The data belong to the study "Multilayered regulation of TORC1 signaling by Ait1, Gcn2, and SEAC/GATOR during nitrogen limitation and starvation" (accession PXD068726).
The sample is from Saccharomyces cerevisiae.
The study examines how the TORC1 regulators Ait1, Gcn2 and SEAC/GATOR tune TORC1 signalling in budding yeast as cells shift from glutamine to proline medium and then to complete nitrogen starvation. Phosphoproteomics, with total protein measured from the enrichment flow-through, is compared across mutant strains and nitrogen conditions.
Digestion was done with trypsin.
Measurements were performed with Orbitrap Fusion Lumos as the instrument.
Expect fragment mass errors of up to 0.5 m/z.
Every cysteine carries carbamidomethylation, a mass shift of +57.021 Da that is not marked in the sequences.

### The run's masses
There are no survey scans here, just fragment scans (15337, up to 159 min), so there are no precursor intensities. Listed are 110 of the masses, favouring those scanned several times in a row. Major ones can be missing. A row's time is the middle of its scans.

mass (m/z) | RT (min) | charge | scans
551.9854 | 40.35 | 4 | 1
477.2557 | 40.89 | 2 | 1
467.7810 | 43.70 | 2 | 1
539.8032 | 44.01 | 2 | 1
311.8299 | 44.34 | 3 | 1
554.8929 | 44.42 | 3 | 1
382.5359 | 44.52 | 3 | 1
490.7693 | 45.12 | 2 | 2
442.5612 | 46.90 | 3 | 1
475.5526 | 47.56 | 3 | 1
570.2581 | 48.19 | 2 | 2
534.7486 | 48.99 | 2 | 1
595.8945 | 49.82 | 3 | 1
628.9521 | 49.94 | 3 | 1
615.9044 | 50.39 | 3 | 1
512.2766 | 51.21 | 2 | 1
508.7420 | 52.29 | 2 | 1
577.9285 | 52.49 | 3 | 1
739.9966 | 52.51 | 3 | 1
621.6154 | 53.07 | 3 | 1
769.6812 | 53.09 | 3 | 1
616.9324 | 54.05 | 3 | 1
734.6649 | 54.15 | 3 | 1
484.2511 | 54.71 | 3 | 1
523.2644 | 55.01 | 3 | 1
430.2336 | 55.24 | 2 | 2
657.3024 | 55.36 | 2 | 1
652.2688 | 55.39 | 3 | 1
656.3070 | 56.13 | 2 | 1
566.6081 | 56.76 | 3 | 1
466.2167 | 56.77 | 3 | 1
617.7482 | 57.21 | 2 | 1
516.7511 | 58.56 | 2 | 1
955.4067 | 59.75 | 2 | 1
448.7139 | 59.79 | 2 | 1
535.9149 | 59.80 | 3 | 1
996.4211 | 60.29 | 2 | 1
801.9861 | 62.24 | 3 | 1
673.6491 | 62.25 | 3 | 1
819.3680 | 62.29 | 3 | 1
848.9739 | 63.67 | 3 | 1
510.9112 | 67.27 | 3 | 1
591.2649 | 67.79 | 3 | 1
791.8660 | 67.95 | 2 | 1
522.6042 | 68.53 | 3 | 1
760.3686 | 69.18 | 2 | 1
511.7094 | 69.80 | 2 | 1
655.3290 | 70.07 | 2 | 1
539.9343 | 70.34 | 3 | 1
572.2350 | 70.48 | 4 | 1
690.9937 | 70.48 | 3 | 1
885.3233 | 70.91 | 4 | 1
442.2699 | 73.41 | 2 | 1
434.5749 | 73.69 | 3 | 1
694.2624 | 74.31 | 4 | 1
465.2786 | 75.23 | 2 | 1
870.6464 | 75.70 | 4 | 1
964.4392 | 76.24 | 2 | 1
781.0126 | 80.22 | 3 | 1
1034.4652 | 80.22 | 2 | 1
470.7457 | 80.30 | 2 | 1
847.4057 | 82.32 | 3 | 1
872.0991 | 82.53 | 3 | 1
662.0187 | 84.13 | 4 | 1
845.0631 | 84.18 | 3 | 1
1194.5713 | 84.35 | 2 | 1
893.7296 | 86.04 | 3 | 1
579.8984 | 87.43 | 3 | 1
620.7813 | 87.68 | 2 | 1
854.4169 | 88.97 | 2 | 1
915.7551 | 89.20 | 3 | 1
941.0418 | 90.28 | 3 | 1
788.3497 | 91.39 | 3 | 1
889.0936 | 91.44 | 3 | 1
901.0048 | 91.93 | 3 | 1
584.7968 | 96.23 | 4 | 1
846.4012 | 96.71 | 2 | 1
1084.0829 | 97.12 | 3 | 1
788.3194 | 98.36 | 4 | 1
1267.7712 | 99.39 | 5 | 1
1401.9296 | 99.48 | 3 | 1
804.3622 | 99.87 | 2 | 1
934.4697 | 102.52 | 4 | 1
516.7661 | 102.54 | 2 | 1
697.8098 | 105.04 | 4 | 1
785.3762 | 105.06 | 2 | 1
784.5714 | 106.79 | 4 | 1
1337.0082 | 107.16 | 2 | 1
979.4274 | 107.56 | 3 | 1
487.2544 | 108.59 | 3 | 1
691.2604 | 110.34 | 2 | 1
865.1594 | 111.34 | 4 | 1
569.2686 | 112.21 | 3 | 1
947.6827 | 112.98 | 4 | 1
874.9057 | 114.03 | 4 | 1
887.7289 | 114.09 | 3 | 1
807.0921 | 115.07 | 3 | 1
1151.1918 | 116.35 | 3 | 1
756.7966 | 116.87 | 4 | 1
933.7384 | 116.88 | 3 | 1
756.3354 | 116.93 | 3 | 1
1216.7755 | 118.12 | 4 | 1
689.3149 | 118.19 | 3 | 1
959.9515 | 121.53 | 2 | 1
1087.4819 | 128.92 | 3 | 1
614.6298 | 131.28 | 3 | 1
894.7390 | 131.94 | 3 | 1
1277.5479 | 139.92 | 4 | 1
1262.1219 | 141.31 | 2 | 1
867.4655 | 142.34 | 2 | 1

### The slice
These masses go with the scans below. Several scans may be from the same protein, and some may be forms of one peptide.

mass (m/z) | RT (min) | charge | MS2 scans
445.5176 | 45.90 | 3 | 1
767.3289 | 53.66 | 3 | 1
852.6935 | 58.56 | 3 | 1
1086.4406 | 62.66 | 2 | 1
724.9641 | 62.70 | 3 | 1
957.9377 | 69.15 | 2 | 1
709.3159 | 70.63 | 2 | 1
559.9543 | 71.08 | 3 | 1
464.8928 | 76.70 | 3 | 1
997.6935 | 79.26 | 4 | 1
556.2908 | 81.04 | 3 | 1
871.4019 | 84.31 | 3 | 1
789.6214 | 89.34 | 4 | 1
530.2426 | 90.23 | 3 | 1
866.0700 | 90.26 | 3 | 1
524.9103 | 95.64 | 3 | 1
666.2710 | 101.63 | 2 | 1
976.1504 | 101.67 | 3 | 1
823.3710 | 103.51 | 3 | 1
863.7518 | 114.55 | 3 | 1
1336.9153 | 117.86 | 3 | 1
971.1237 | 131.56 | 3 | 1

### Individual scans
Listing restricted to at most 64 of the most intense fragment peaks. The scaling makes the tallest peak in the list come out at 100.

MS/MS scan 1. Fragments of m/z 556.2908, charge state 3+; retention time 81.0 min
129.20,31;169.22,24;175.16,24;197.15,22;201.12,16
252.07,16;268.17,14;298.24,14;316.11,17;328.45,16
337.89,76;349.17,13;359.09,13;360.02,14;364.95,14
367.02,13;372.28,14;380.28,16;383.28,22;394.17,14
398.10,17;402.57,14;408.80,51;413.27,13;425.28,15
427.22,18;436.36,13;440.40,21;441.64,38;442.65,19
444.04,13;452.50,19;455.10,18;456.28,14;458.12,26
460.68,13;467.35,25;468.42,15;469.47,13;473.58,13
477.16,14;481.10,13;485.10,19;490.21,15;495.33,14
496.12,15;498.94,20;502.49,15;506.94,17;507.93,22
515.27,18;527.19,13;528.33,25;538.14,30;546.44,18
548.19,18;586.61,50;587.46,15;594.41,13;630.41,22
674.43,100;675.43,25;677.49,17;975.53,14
Ranking:
* S(+79.97)NTIPVTSIPSTNKK [strong]
* SNT(+79.97)IPVTSIPSTNKK [very weak]
The site of the modification is ambiguous.
Source protein: Mediator of RNA polymerase II transcription subunit 15 (GAL11, P19659)
Fragment ions (first sequence):
- 129.20: y1-18
- 337.89: y6^2+
- 383.28: b3
- 394.17: y7^2+
- 490.21: y4
- 495.33: b5-98
- 496.12: b4
- 538.14: y10^2+
- 586.61: y11^2+
- 594.41: b6-98
- 674.43: y6
- 675.43: y6 M+1
- 975.53: y9

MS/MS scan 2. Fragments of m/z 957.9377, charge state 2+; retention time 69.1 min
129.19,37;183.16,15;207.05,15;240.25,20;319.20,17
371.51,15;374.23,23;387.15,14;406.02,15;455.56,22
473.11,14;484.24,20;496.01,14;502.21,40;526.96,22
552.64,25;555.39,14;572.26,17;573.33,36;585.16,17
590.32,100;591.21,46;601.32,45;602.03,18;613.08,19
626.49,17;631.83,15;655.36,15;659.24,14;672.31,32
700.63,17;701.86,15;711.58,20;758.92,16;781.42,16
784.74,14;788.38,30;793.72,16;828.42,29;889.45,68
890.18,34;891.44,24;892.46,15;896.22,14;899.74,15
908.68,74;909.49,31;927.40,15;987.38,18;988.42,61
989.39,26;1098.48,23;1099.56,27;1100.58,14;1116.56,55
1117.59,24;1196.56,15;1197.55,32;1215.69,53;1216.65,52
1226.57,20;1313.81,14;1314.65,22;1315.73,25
Ranking:
* KEEDVVQVTES(+79.97)PSSGSR selected as M+1 [strong]
Source protein: Proline-specific permease (PUT4, P15380)
Fragment ions:
- 240.25: b2-18
- 319.20: y3
- 387.15: b3
- 406.02: y4
- 484.24: b4-18
- 502.21: b4
- 572.26: y6-18
- 573.33: a5 or y6-17
- 590.32: y6
- 591.21: y6 M+1
- 601.32: b5
- 659.24: y7-98
- 672.31: a6
- 711.58: b12^2+
- 788.38: y8-98
- 828.42: b7
- 889.45: y9-98
- 908.68: p-98^2+
- 927.40: b8
- 987.38: y9
- 988.42: y10-98
- 989.39: y10-98 M+1
- 1116.56: y11-98
- 1117.59: y11-98 M+1
- 1196.56: y11-18
- 1215.69: y12-98
- 1226.57: b11-98
- 1313.81: y12
- 1314.65: y13-98

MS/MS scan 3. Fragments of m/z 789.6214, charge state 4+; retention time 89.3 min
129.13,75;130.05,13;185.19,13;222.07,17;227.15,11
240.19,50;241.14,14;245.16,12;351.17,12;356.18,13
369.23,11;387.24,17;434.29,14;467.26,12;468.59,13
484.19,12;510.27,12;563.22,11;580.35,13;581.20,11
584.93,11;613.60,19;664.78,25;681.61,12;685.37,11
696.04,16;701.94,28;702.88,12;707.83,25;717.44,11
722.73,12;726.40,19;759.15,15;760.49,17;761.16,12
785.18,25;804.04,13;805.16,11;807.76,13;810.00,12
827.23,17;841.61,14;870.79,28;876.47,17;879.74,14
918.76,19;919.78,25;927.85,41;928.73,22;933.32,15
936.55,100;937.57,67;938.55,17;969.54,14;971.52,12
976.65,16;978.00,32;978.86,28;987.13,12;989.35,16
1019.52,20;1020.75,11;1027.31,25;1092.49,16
Ranking:
* EKEDEENDITNSHINRLT(+79.97)PLYETSAR selected as M+1 [strong]
Source protein: Kinetochore protein SLK19 (SLK19, Q08581)
Fragment ions:
- 240.19: b2-18
- 369.23: b3-18
- 387.24: b3
- 434.29: y4
- 484.19: b4-18
- 563.22: y5
- 726.40: y6
- 760.49: b6
- 785.18: p-18^4+
- 807.76: y13^2+
- 919.78: y15^2+
- 927.85: y16-98^2+
- 936.55: y8
- 937.57: y8 M+1
- 976.65: y16^2+
- 978.00: y17-98^2+
- 989.35: b8
- 1019.52: b17^2+ or y9-98
- 1027.31: y17^2+

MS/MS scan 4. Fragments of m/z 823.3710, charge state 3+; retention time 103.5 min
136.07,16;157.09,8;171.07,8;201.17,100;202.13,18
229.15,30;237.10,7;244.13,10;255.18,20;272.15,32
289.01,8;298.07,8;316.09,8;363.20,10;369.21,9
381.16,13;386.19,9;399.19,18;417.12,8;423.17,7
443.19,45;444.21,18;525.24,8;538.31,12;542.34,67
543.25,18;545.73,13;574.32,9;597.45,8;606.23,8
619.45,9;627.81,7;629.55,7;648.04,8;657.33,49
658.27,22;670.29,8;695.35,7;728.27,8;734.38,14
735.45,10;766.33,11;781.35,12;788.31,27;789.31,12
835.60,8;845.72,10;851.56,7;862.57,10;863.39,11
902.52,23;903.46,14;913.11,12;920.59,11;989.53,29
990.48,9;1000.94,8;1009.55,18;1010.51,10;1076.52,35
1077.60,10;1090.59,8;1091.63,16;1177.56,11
Ranking:
* DLSTLVHSSS(+79.97)PSTSSNMDVGNPR [weak]
* DLSTLVHSS(+79.97)SPSTSSNMDVGNPR [very weak]
* DLSTLVHS(+79.97)SSPSTSSNMDVGNPR [very weak]
* DLSTLVHSSSPS(+79.97)TSSNMDVGNPR [very weak]
The site of the modification is ambiguous.
Source protein: Mediator of RNA polymerase II transcription subunit 15 (GAL11, P19659)
Fragment ions (first sequence):
- 157.09: y1-18
- 201.17: a2
- 229.15: b2
- 255.18: y2-17
- 272.15: y2
- 298.07: b3-18
- 316.09: b3
- 369.21: y3-17
- 386.19: y3
- 399.19: b4-18
- 417.12: b4
- 443.19: y4
- 444.21: y4 M+1
- 525.24: y5-17
- 542.34: y5
- 543.25: y5 M+1
- 597.45: b12-98^2+
- 629.55: b6
- 648.04: b13-98^2+
- 657.33: y6
- 658.27: y6 M+1
- 766.33: b7
- 788.31: y7
- 789.31: y7 M+1
- 835.60: b8-18
- 902.52: y8
- 903.46: y8 M+1
- 920.59: y17^2+
- 989.53: y9
- 990.48: y9 M+1
- 1009.55: b10-98
- 1010.51: b10-98 M+1
- 1076.52: y10
- 1077.60: y10 M+1
- 1177.56: y11

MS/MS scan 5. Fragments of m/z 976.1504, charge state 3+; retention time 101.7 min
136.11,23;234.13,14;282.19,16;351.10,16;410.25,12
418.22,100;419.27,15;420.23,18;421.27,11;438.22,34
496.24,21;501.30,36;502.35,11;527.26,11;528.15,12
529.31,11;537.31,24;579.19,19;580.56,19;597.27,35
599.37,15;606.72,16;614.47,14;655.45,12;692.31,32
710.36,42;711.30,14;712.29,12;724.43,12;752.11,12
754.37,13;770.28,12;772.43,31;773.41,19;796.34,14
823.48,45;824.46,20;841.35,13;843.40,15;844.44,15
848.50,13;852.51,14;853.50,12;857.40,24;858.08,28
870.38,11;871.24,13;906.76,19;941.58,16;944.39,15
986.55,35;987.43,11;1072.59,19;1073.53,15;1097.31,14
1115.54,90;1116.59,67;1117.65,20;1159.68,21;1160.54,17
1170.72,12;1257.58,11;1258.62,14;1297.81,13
Ranking:
* SLAHSTIIYEPPSSSVSGATAGTIT(+79.97)PSSK [very strong]
Source protein: WD repeat-containing protein YPL247C (YPL247C, Q12523)
Fragment ions:
- 136.11: immonium Y
- 234.13: y2
- 418.22: y4
- 419.27: y4 M+1
- 496.24: b5
- 501.30: y5-98
- 502.35: y5-98 M+1
- 579.19: b6-18
- 597.27: b6
- 599.37: y5
- 606.72: b11^2+
- 655.45: b12^2+
- 692.31: b7-18
- 710.36: b7
- 711.30: b7 M+1
- 712.29: y6
- 772.43: y8-98
- 773.41: y8-98 M+1
- 796.34: y7-17
- 823.48: b8
- 824.46: b8 M+1
- 843.40: y9-98
- 858.08: y18^2+
- 870.38: y8
- 906.76: y19^2+
- 986.55: b9
- 987.43: b9 M+1
- 1072.59: y12-98
- 1073.53: y12-98 M+1
- 1115.54: b10
- 1116.59: b10 M+1
- 1257.58: y13
- 1258.62: y14-98

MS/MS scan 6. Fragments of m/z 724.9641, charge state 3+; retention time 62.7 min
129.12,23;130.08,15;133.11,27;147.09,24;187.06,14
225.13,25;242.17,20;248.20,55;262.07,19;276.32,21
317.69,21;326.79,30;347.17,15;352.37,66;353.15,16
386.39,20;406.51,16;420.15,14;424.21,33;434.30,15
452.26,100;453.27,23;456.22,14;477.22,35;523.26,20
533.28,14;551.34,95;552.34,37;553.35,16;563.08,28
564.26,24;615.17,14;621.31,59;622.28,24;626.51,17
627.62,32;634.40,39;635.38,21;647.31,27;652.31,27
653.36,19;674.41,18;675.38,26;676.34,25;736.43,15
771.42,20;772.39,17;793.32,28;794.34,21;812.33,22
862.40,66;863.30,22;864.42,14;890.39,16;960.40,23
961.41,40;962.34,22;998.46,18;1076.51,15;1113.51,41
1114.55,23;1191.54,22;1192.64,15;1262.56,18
Ranking:
* HSAGVVTCADDVS(+79.97)GDGSGGDTK selected as M+1 [very strong]
Source protein: Proline-specific permease (PUT4, P15380)
Fragment ions:
- 129.12: y1-18
- 147.09: y1
- 225.13: b2
- 248.20: y2
- 276.32: b6^2+
- 326.79: b7^2+
- 420.15: y4
- 424.21: a5
- 434.30: b5-18
- 452.26: b5
- 453.27: b5 M+1
- 477.22: y5
- 533.28: b6-18
- 551.34: b6
- 552.34: b6 M+1
- 564.26: y6
- 621.31: y7
- 622.28: y7 M+1
- 634.40: b7-18
- 635.38: b7-18 M+1
- 652.31: b7
- 736.43: y8
- 793.32: y9
- 812.33: b8
- 862.40: y10-98
- 863.30: y10-98 M+1
- 960.40: y10
- 961.41: y11-98
- 962.34: y11-98 M+1
- 998.46: b10
- 1076.51: y12-98
- 1113.51: b11
- 1114.55: b11 M+1
- 1191.54: y13-98
- 1192.64: y13-98 M+1
- 1262.56: y14-98

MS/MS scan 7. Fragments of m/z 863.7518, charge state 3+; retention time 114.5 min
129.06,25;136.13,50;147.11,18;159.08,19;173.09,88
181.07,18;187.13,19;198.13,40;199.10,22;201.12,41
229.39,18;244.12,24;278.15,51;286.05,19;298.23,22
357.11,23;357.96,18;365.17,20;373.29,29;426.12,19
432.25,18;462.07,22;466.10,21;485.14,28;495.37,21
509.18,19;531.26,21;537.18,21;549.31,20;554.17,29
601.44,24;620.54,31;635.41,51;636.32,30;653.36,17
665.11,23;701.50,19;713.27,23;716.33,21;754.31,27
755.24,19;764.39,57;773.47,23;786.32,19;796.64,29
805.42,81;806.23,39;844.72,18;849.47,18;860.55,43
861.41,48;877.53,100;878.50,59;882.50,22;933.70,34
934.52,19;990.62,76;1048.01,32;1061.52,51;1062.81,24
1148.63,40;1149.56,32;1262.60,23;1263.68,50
Ranking:
* TVQS(+79.97)PMGAQPSYNSAIIENAFRK [very strong]
Source protein: Mediator of RNA polymerase II transcription subunit 15 (GAL11, P19659)
Fragment ions:
- 129.06: y1-18
- 136.13: immonium Y
- 147.11: y1
- 173.09: a2
- 201.12: b2
- 432.25: y3-18
- 635.41: y5
- 754.31: b8-98
- 764.39: y6
- 805.42: y14^2+
- 877.53: y7
- 878.50: y7 M+1
- 882.50: b9-98
- 933.70: y17^2+
- 990.62: y8
- 1048.01: y19^2+
- 1061.52: y9
- 1148.63: y10
- 1149.56: y10 M+1
- 1262.60: y11

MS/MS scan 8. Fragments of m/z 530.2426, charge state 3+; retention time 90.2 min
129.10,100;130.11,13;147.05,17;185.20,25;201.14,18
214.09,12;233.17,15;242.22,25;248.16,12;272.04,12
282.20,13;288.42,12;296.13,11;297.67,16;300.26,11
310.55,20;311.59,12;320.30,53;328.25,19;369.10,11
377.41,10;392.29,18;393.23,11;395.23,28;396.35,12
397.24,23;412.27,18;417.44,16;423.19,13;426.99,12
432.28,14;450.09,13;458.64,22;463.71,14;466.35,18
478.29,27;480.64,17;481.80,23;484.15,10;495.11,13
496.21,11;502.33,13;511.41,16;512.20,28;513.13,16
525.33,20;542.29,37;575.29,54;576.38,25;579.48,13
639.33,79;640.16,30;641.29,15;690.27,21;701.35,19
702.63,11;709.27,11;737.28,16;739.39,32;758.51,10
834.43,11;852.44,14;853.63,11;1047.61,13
Ranking:
* IKVDS(+79.97)PDDPFM(+15.99)TK [very strong]
Source protein: Mediator of RNA polymerase II transcription subunit 15 (GAL11, P19659)
Fragment ions:
- 129.10: y1-18
- 147.05: y1
- 242.22: b2
- 248.16: y2
- 320.30: y5^2+
- 395.23: y3
- 426.99: b8-98^2+ or y7-17^2+
- 525.33: b5-98 or y4-17
- 542.29: y4
- 639.33: y5
- 640.16: y5 M+1
- 852.44: b8-98 or y7-17
- 1047.61: b9

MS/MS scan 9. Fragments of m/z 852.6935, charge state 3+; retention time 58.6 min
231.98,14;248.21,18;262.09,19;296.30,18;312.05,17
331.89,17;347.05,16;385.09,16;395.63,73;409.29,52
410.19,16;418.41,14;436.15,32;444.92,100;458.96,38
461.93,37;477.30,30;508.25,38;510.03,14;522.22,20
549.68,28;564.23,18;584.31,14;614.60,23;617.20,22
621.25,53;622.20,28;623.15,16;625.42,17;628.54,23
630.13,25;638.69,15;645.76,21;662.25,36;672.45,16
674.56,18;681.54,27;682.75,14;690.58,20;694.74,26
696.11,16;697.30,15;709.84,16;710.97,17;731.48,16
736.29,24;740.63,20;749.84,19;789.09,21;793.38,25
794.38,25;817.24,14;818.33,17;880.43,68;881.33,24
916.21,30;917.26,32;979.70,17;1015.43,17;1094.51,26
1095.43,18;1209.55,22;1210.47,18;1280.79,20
Ranking:
* NNRHS(+79.97)AGVVTCADDVSGDGSGGDTK [very strong]
Source protein: Proline-specific permease (PUT4, P15380)
Fragment ions:
- 248.21: y2
- 296.30: b5-98^2+
- 331.89: b6-98^2+
- 385.09: b3
- 409.29: b7^2+
- 458.96: b8^2+
- 477.30: y5
- 508.25: b9^2+
- 510.03: b10-98^2+
- 522.22: b4
- 564.23: y6
- 621.25: y7
- 622.20: y7 M+1
- 625.42: b12-98^2+
- 662.25: b6-98
- 674.56: b12^2+
- 736.29: y8
- 740.63: b14-98^2+
- 793.38: y9
- 817.24: b7
- 880.43: y10
- 881.33: y10 M+1
- 1015.43: b9
- 1094.51: y12
- 1095.43: y12 M+1
- 1209.55: y13
- 1210.47: y13 M+1

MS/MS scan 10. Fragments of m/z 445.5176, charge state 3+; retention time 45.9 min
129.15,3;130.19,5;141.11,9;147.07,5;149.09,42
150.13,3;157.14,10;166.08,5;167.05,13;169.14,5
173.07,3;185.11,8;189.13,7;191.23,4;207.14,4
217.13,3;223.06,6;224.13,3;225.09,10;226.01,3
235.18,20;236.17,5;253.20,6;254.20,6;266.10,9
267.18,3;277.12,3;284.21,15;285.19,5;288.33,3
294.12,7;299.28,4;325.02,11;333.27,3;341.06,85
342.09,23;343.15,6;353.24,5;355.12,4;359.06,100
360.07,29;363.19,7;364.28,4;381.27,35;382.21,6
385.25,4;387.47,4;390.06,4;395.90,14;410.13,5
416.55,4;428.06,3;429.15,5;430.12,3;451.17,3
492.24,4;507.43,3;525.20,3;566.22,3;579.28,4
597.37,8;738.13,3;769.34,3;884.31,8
Ranking:
* S(+79.97)PSVDGDSEPHK [moderate]
* SPS(+79.97)VDGDSEPHK [very weak]
The site of the modification is ambiguous.
Source protein: Proline-specific permease (PUT4, P15380)
Fragment ions (first sequence):
- 147.07: y1
- 167.05: b2-98
- 254.20: b3-98
- 266.10: y2-18
- 284.21: y2
- 353.24: b4-98
- 381.27: y3
- 382.21: y3 M+1
- 385.25: y7^2+
- 451.17: b4
- 525.20: b6-98
- 566.22: b5
- 579.28: y5-18
- 597.37: y5
- 738.13: b7
- 769.34: y7
- 884.31: y8

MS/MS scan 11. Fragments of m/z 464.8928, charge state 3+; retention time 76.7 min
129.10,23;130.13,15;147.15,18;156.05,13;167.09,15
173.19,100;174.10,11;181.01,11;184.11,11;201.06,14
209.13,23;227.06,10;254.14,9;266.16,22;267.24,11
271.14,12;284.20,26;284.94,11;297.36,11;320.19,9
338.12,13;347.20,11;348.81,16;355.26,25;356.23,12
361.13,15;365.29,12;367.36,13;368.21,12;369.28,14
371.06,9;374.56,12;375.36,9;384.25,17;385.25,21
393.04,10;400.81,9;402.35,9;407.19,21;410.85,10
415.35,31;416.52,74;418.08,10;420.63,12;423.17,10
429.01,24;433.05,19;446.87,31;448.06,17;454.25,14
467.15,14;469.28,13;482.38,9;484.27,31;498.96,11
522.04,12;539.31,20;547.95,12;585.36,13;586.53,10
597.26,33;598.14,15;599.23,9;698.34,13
Ranking:
* SISNS(+79.97)NLLEAHK [strong]
* SIS(+79.97)NSNLLEAHK [very weak]
The site of the modification is ambiguous.
Source protein: Protein NUD1 (NUD1, P32336)
Fragment ions (first sequence):
- 129.10: y1-18
- 147.15: y1
- 173.19: a2
- 201.06: b2
- 266.16: y2-18
- 284.20: y2
- 355.26: y3
- 384.25: b4-18
- 484.27: y4
- 597.26: y5
- 598.14: y5 M+1
- 698.34: b7-98

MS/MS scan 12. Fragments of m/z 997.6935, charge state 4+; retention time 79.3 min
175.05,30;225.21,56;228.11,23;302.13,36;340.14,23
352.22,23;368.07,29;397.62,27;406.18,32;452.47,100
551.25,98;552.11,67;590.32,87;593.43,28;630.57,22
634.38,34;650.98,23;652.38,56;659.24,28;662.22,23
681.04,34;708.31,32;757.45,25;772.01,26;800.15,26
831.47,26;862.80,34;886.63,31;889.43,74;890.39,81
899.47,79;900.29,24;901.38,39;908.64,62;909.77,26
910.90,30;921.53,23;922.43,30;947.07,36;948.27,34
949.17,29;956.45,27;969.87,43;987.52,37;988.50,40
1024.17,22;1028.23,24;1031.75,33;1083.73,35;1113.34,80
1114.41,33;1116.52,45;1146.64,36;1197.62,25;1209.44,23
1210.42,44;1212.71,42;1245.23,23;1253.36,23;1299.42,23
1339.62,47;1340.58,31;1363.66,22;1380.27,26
Ranking:
* HSAGVVTCADDVSGDGSGGDTKKEEDVVQVTES(+79.97)PSSGSR selected as M+1 [strong]
Source protein: Proline-specific permease (PUT4, P15380)
Fragment ions:
- 175.05: y1
- 225.21: b2
- 406.18: y4
- 452.47: b5
- 551.25: b6
- 590.32: y6
- 634.38: b7-18
- 652.38: b7
- 659.24: y7-98
- 757.45: y7
- 886.63: y8
- 889.43: y9-98
- 987.52: y9
- 988.50: y10-98
- 1113.34: b11
- 1114.41: b11 M+1
- 1116.52: y11-98
- 1197.62: y11-17
- 1299.42: b13

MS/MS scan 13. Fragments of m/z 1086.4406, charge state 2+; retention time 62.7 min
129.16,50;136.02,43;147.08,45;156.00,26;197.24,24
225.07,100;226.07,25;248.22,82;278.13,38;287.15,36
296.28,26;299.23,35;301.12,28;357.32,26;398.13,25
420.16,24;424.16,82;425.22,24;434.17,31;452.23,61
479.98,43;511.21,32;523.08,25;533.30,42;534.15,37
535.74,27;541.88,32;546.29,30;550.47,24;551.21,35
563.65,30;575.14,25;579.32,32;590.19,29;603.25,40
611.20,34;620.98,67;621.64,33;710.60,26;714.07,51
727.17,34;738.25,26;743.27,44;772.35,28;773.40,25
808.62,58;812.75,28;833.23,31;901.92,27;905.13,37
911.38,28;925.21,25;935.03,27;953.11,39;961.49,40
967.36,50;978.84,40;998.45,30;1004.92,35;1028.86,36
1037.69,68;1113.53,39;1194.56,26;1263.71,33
Ranking:
* HSAGVVTCADDVS(+79.97)GDGSGGDTK [moderate]
* HSAGVVTCADDVSGDGS(+79.97)GGDTK [very weak]
The site of the modification is ambiguous.
Source protein: Proline-specific permease (PUT4, P15380)
Fragment ions (first sequence):
- 129.16: y1-18
- 147.08: y1
- 197.24: a2
- 225.07: b2
- 248.22: y2
- 278.13: b3-18
- 296.28: b3
- 420.16: y4
- 434.17: b5-18
- 452.23: b5
- 533.30: b6-18
- 546.29: y6-18
- 551.21: b6
- 961.49: y11-98
- 998.45: b10
- 1037.69: p-98^2+
- 1113.53: b11
- 1194.56: b12-18

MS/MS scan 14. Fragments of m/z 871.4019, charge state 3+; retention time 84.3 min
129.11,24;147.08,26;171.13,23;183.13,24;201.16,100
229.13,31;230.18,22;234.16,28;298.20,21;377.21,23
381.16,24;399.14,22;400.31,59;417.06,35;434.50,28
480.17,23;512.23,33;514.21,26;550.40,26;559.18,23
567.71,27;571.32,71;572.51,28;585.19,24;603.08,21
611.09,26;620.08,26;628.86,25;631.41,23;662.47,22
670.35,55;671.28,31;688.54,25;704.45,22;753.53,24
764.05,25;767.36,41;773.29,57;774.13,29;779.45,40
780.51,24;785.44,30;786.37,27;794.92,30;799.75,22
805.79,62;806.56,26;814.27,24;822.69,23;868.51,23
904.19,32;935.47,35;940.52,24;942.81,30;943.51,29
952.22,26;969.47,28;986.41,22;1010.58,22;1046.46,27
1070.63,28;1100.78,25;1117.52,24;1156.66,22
Ranking:
* DLSTLVHSSS(+79.97)PSTSSNM(+15.99)DVGNPRK [weak]
* DLSTLVHS(+79.97)SSPSTSSNM(+15.99)DVGNPRK [very weak]
* DLSTLVHSSSPSTSS(+79.97)NM(+15.99)DVGNPRK [very weak]
* DLSTLVHSS(+79.97)SPSTSSNM(+15.99)DVGNPRK [very weak]
The site of the modification is ambiguous.
Source protein: Mediator of RNA polymerase II transcription subunit 15 (GAL11, P19659), if the peptide is right
Fragment ions (first sequence):
- 129.11: y1-18
- 147.08: y1
- 201.16: a2
- 229.13: b2
- 298.20: b3-18
- 399.14: b4-18
- 400.31: y3
- 417.06: b4
- 512.23: b5-18
- 514.21: y4
- 571.32: y5
- 572.51: y5 M+1
- 670.35: y6
- 671.28: y6 M+1
- 753.53: y14^2+
- 785.44: y7
- 940.52: b9
- 943.51: y18-98^2+
- 1046.46: y9

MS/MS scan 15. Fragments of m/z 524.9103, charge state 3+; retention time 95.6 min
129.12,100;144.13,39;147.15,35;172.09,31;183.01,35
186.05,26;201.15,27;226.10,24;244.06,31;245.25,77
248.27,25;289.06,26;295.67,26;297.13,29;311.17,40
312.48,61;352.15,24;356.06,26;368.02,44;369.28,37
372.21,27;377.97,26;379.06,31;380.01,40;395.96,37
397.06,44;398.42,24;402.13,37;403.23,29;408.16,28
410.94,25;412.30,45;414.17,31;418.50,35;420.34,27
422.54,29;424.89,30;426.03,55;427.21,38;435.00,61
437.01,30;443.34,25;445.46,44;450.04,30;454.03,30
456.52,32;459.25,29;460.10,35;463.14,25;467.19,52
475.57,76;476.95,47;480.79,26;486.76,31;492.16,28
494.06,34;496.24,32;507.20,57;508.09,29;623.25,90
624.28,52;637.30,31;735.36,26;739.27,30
Relative to scan 8, this peptide measures about 16.00 Da lighter. Shared peaks include that scan's y1 and y2. Shifted by that mass: that scan's y3 to 379.06.
Ranking:
* IKVDS(+79.97)PDDPFMTK [very strong]
Source protein: Mediator of RNA polymerase II transcription subunit 15 (GAL11, P19659)
Fragment ions:
- 129.12: y1-18
- 147.15: y1
- 248.27: y2
- 379.06: y3
- 418.50: b7^2+
- 623.25: y5 or b5

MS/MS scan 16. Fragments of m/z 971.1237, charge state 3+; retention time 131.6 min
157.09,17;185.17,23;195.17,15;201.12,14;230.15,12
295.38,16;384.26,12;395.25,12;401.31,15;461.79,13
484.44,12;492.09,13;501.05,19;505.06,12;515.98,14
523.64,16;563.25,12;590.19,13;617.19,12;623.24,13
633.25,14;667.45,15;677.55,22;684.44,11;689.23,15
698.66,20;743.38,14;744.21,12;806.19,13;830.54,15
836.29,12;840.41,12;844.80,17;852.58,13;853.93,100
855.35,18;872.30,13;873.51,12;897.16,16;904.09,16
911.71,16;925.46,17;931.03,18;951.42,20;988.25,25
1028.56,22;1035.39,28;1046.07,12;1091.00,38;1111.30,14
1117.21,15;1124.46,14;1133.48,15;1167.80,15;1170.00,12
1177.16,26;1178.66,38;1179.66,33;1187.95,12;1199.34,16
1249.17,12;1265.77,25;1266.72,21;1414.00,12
Ranking:
* SPMYS(+79.97)PLDFSPPVFSPNHSQLQQAR selected as M+1 [weak]
* SPMYSPLDFS(+79.97)PPVFSPNHSQLQQAR selected as M+1 [very weak]
The site of the modification is ambiguous.
Source protein: WD repeat-containing protein YPL247C (YPL247C, Q12523), if the peptide is right
Fragment ions (first sequence):
- 157.09: a2 or y1-18
- 185.17: b2
- 484.44: y8^2+ or y4-18
- 743.38: y6 or b6
- 830.54: y7
- 853.93: y15^2+
- 897.16: y16^2+
- 1133.48: y20^2+
- 1167.80: y21-98^2+
- 1178.66: y10
- 1179.66: y10 M+1
- 1249.17: y22-98^2+
- 1265.77: y11
- 1266.72: y11 M+1

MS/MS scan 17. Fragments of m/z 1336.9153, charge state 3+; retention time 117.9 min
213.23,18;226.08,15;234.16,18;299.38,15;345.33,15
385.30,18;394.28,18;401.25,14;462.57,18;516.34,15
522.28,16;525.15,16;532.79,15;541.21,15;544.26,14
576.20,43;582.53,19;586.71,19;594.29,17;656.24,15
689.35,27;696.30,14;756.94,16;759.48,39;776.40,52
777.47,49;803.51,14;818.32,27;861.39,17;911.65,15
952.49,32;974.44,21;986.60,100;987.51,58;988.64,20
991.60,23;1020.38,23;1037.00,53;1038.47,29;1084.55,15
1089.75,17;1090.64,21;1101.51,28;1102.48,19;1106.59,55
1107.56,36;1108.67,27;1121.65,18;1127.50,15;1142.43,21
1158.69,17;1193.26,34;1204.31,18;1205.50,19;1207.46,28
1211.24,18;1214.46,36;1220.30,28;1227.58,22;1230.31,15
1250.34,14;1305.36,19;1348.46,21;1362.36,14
Ranking:
* SPSIHGTS(+79.97)LEDPDGDTEMTDGGAGSGLNEDPLSLNNNSK [very weak]
* S(+79.97)PSIHGTSLEDPDGDTEMTDGGAGSGLNEDPLSLNNNSK [very weak]
* SPSIHGT(+79.97)SLEDPDGDTEMTDGGAGSGLNEDPLSLNNNSK [very weak]
The site of the modification is ambiguous.
Source protein: WD repeat-containing protein YPL247C (YPL247C, Q12523), if the peptide is right
Fragment ions (first sequence):
- 234.16: y2
- 345.33: y6^2+
- 385.30: b4
- 522.28: b5
- 576.20: y5
- 689.35: y6
- 776.40: y7
- 986.60: y9
- 987.51: y9 M+1
- 1084.55: y10-17
- 1101.51: y10
- 1102.48: y10 M+1
- 1106.59: b11-98
- 1107.56: b11-98 M+1
- 1211.24: y24^2+
- 1227.58: b26-98^2+

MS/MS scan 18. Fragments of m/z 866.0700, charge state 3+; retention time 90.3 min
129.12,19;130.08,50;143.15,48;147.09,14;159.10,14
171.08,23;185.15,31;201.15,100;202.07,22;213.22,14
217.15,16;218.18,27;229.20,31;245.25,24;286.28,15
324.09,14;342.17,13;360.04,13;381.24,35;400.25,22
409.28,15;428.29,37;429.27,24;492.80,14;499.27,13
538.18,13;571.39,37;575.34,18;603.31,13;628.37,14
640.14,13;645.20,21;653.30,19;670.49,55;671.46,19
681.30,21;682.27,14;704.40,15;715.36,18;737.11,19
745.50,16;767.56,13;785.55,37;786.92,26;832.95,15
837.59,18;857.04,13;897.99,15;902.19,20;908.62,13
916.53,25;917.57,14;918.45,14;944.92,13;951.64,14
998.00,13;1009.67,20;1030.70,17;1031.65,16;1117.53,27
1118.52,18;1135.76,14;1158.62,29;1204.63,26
Ranking:
* DLS(+79.97)TLVHSSSPSTSSNMDVGNPRK [weak]
* DLST(+79.97)LVHSSSPSTSSNMDVGNPRK [very weak]
* DLSTLVHSSS(+79.97)PSTSSNMDVGNPRK [very weak]
* DLSTLVHS(+79.97)SSPSTSSNMDVGNPRK [very weak]
The site of the modification is ambiguous.
Source protein: Mediator of RNA polymerase II transcription subunit 15 (GAL11, P19659)
Fragment ions (first sequence):
- 129.12: y1-18
- 147.09: y1
- 201.15: a2
- 229.20: b2
- 286.28: y2-17 or y5^2+
- 400.25: y3
- 571.39: y5
- 653.30: y12^2+
- 670.49: y6
- 671.46: y6 M+1
- 745.50: y14^2+
- 785.55: y7
- 916.53: y8
- 917.57: y8 M+1
- 1030.70: y9
- 1117.53: y10
- 1118.52: y10 M+1
- 1135.76: y22-98^2+
- 1204.63: y11

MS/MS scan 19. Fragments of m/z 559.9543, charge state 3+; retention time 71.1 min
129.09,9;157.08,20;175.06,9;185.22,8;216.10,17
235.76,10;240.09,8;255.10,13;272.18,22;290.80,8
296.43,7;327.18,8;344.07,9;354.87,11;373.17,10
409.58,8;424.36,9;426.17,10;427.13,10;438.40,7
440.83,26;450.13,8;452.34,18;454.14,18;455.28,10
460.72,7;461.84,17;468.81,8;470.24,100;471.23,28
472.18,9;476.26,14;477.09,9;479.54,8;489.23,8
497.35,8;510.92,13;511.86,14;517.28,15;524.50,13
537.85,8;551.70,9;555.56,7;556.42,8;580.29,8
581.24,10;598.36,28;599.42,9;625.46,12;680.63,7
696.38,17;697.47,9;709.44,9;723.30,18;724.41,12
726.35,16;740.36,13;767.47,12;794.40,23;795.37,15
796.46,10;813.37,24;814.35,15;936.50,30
Ranking:
* KLS(+79.97)ISNAASQQPTPR [weak]
* KLSIS(+79.97)NAASQQPTPR [very weak]
The site of the modification is ambiguous.
Source protein: Mediator of RNA polymerase II transcription subunit 15 (GAL11, P19659)
Fragment ions (first sequence):
- 157.08: y1-18
- 175.06: y1
- 235.76: y4^2+
- 255.10: y2-17
- 272.18: y2
- 373.17: y3
- 424.36: b8-18^2+ or b4-98
- 470.24: y4
- 471.23: y4 M+1
- 580.29: y5-18
- 581.24: y5-17 or a5
- 598.36: y5
- 599.42: y5 M+1
- 696.38: b7-98
- 697.47: b7-98 M+1
- 723.30: b6
- 726.35: y6
- 794.40: b7
- 795.37: b7 M+1
- 813.37: y7
- 814.35: y7 M+1

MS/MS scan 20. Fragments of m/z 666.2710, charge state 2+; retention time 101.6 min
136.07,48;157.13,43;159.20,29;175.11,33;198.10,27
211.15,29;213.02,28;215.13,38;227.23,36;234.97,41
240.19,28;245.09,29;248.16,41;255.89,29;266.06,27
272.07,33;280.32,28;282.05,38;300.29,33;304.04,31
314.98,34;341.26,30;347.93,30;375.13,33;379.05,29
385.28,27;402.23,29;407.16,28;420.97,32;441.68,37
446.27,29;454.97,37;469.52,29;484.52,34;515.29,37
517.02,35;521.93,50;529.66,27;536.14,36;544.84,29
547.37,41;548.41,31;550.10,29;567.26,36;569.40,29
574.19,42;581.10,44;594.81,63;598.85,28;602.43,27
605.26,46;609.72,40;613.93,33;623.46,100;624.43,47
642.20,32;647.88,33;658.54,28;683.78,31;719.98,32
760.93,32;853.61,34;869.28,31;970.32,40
Ranking:
* VDS(+79.97)PDDPFMTK [strong]
Source protein: Mediator of RNA polymerase II transcription subunit 15 (GAL11, P19659)
Fragment ions:
- 215.13: b2
- 248.16: y2
- 379.05: y3
- 623.46: y5
- 624.43: y5 M+1
- 853.61: y7

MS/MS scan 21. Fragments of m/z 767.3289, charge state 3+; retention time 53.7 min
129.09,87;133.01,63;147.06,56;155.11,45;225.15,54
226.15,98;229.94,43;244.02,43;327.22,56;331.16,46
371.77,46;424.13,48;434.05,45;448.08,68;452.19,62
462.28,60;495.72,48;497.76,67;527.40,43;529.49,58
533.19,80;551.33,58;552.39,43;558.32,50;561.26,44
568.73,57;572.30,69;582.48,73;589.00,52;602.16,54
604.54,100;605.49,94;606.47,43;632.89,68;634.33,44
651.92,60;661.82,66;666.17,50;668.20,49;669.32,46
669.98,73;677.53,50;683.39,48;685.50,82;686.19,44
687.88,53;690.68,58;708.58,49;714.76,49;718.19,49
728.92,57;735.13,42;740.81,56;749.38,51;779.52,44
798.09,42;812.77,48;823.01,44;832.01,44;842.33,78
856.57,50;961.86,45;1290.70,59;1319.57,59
Ranking:
* HSAGVVTCADDVS(+79.97)GDGSGGDTKK [weak]
* HSAGVVT(+79.97)CADDVSGDGSGGDTKK [very weak]
* HSAGVVTCADDVSGDGS(+79.97)GGDTKK [very weak]
The site of the modification is ambiguous.
Source protein: Proline-specific permease (PUT4, P15380)
Fragment ions (first sequence):
- 129.09: y1-18
- 147.06: y1
- 225.15: b2
- 452.19: b5
- 551.33: b6
- 651.92: y13^2+
- 669.98: b14-98^2+
- 690.68: b13^2+
- 735.13: p-98^3+
- 749.38: y8
- 856.57: b19-98^2+

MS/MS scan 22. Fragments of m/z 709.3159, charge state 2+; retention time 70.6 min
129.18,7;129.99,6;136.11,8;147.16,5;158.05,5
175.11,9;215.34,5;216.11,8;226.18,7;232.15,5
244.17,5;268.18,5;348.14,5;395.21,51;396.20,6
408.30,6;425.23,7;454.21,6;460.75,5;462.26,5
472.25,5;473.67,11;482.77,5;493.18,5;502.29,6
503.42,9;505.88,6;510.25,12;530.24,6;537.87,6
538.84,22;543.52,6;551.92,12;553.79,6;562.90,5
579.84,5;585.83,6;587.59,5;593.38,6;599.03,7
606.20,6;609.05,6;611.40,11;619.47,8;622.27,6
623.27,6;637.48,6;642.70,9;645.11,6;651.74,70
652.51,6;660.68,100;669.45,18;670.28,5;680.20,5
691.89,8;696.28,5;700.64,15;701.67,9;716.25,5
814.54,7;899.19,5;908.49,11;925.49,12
Ranking:
* QDLDRS(+79.97)IDYGR [very strong]
Source protein: Kinetochore protein SLK19 (SLK19, Q08581)
Fragment ions:
- 136.11: immonium Y
- 158.05: y1-17
- 175.11: y1
- 216.11: a2
- 226.18: b2-18
- 232.15: y2
- 244.17: b2
- 395.21: y3
- 396.20: y3 M+1
- 454.21: b4-18
- 472.25: b4
- 473.67: y7^2+
- 493.18: y4-17
- 510.25: y4
- 538.84: y9-98^2+
- 611.40: b5-17
- 660.68: p-98^2+
- 700.64: p-18^2+
- 908.49: b7
- 925.49: b8-98

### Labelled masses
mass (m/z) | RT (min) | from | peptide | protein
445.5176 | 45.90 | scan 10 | S(+79.97)PSVDGDSEPHK (site uncertain) | PUT4
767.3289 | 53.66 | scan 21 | HSAGVVTCADDVS(+79.97)GDGSGGDTKK (site uncertain) | PUT4
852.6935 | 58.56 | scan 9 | NNRHS(+79.97)AGVVTCADDVSGDGSGGDTK | PUT4
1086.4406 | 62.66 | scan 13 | HSAGVVTCADDVS(+79.97)GDGSGGDTK (site uncertain) | PUT4
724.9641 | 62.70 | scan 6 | HSAGVVTCADDVS(+79.97)GDGSGGDTK selected as M+1 | PUT4
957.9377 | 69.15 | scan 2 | KEEDVVQVTES(+79.97)PSSGSR selected as M+1 | PUT4
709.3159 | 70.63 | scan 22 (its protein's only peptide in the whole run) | QDLDRS(+79.97)IDYGR | SLK19 (rests on one peptide)
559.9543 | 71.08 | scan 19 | KLS(+79.97)ISNAASQQPTPR (site uncertain) | GAL11
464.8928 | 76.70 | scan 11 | SISNS(+79.97)NLLEAHK (site uncertain) | NUD1
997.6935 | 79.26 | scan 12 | HSAGVVTCADDVSGDGSGGDTKKEEDVVQVTES(+79.97)PSSGSR selected as M+1 | PUT4
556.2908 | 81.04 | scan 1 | S(+79.97)NTIPVTSIPSTNKK (site uncertain) | GAL11
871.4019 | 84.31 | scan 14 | DLSTLVHSSS(+79.97)PSTSSNM(+15.99)DVGNPRK (uncertain) | GAL11, if the peptide is right
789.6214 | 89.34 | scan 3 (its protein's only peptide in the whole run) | EKEDEENDITNSHINRLT(+79.97)PLYETSAR selected as M+1 | SLK19 (rests on one peptide)
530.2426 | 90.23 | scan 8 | IKVDS(+79.97)PDDPFM(+15.99)TK | GAL11
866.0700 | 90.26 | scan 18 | DLS(+79.97)TLVHSSSPSTSSNMDVGNPRK (site uncertain) | GAL11
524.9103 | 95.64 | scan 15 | IKVDS(+79.97)PDDPFMTK | GAL11
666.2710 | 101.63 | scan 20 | VDS(+79.97)PDDPFMTK | GAL11
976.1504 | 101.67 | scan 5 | SLAHSTIIYEPPSSSVSGATAGTIT(+79.97)PSSK | YPL247C
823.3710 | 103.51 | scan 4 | DLSTLVHSSS(+79.97)PSTSSNMDVGNPR (site uncertain) | GAL11
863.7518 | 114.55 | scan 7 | TVQS(+79.97)PMGAQPSYNSAIIENAFRK | GAL11
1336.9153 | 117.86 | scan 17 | SPSIHGTS(+79.97)LEDPDGDTEMTDGGAGSGLNEDPLSLNNNSK (only a guess) | YPL247C, if the peptide is right
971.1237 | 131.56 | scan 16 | SPMYS(+79.97)PLDFSPPVFSPNHSQLQQAR selected as M+1 (only a guess) | YPL247C, if the peptide is right

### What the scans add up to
- Scans 1, 4, 7, 8, 15, 18, 19 and 20: 7 peptides of Mediator of RNA polymerase II transcription subunit 15 (GAL11, P19659). These scans cover residues 767-795, 828-850, 976-999 and 1030-1042 of its 1081 residues. Scan 14 may belong here too.
- Scans 2, 6, 9, 10, 12, 13 and 21: 6 peptides of Proline-specific permease (PUT4, P15380). These scans cover residues 10-51 and 94-105 of its 627 residues.
- Scans 3 and 22: 2 peptides of Kinetochore protein SLK19 (SLK19, Q08581). These scans cover residues 67-77 and 256-281 of its 821 residues.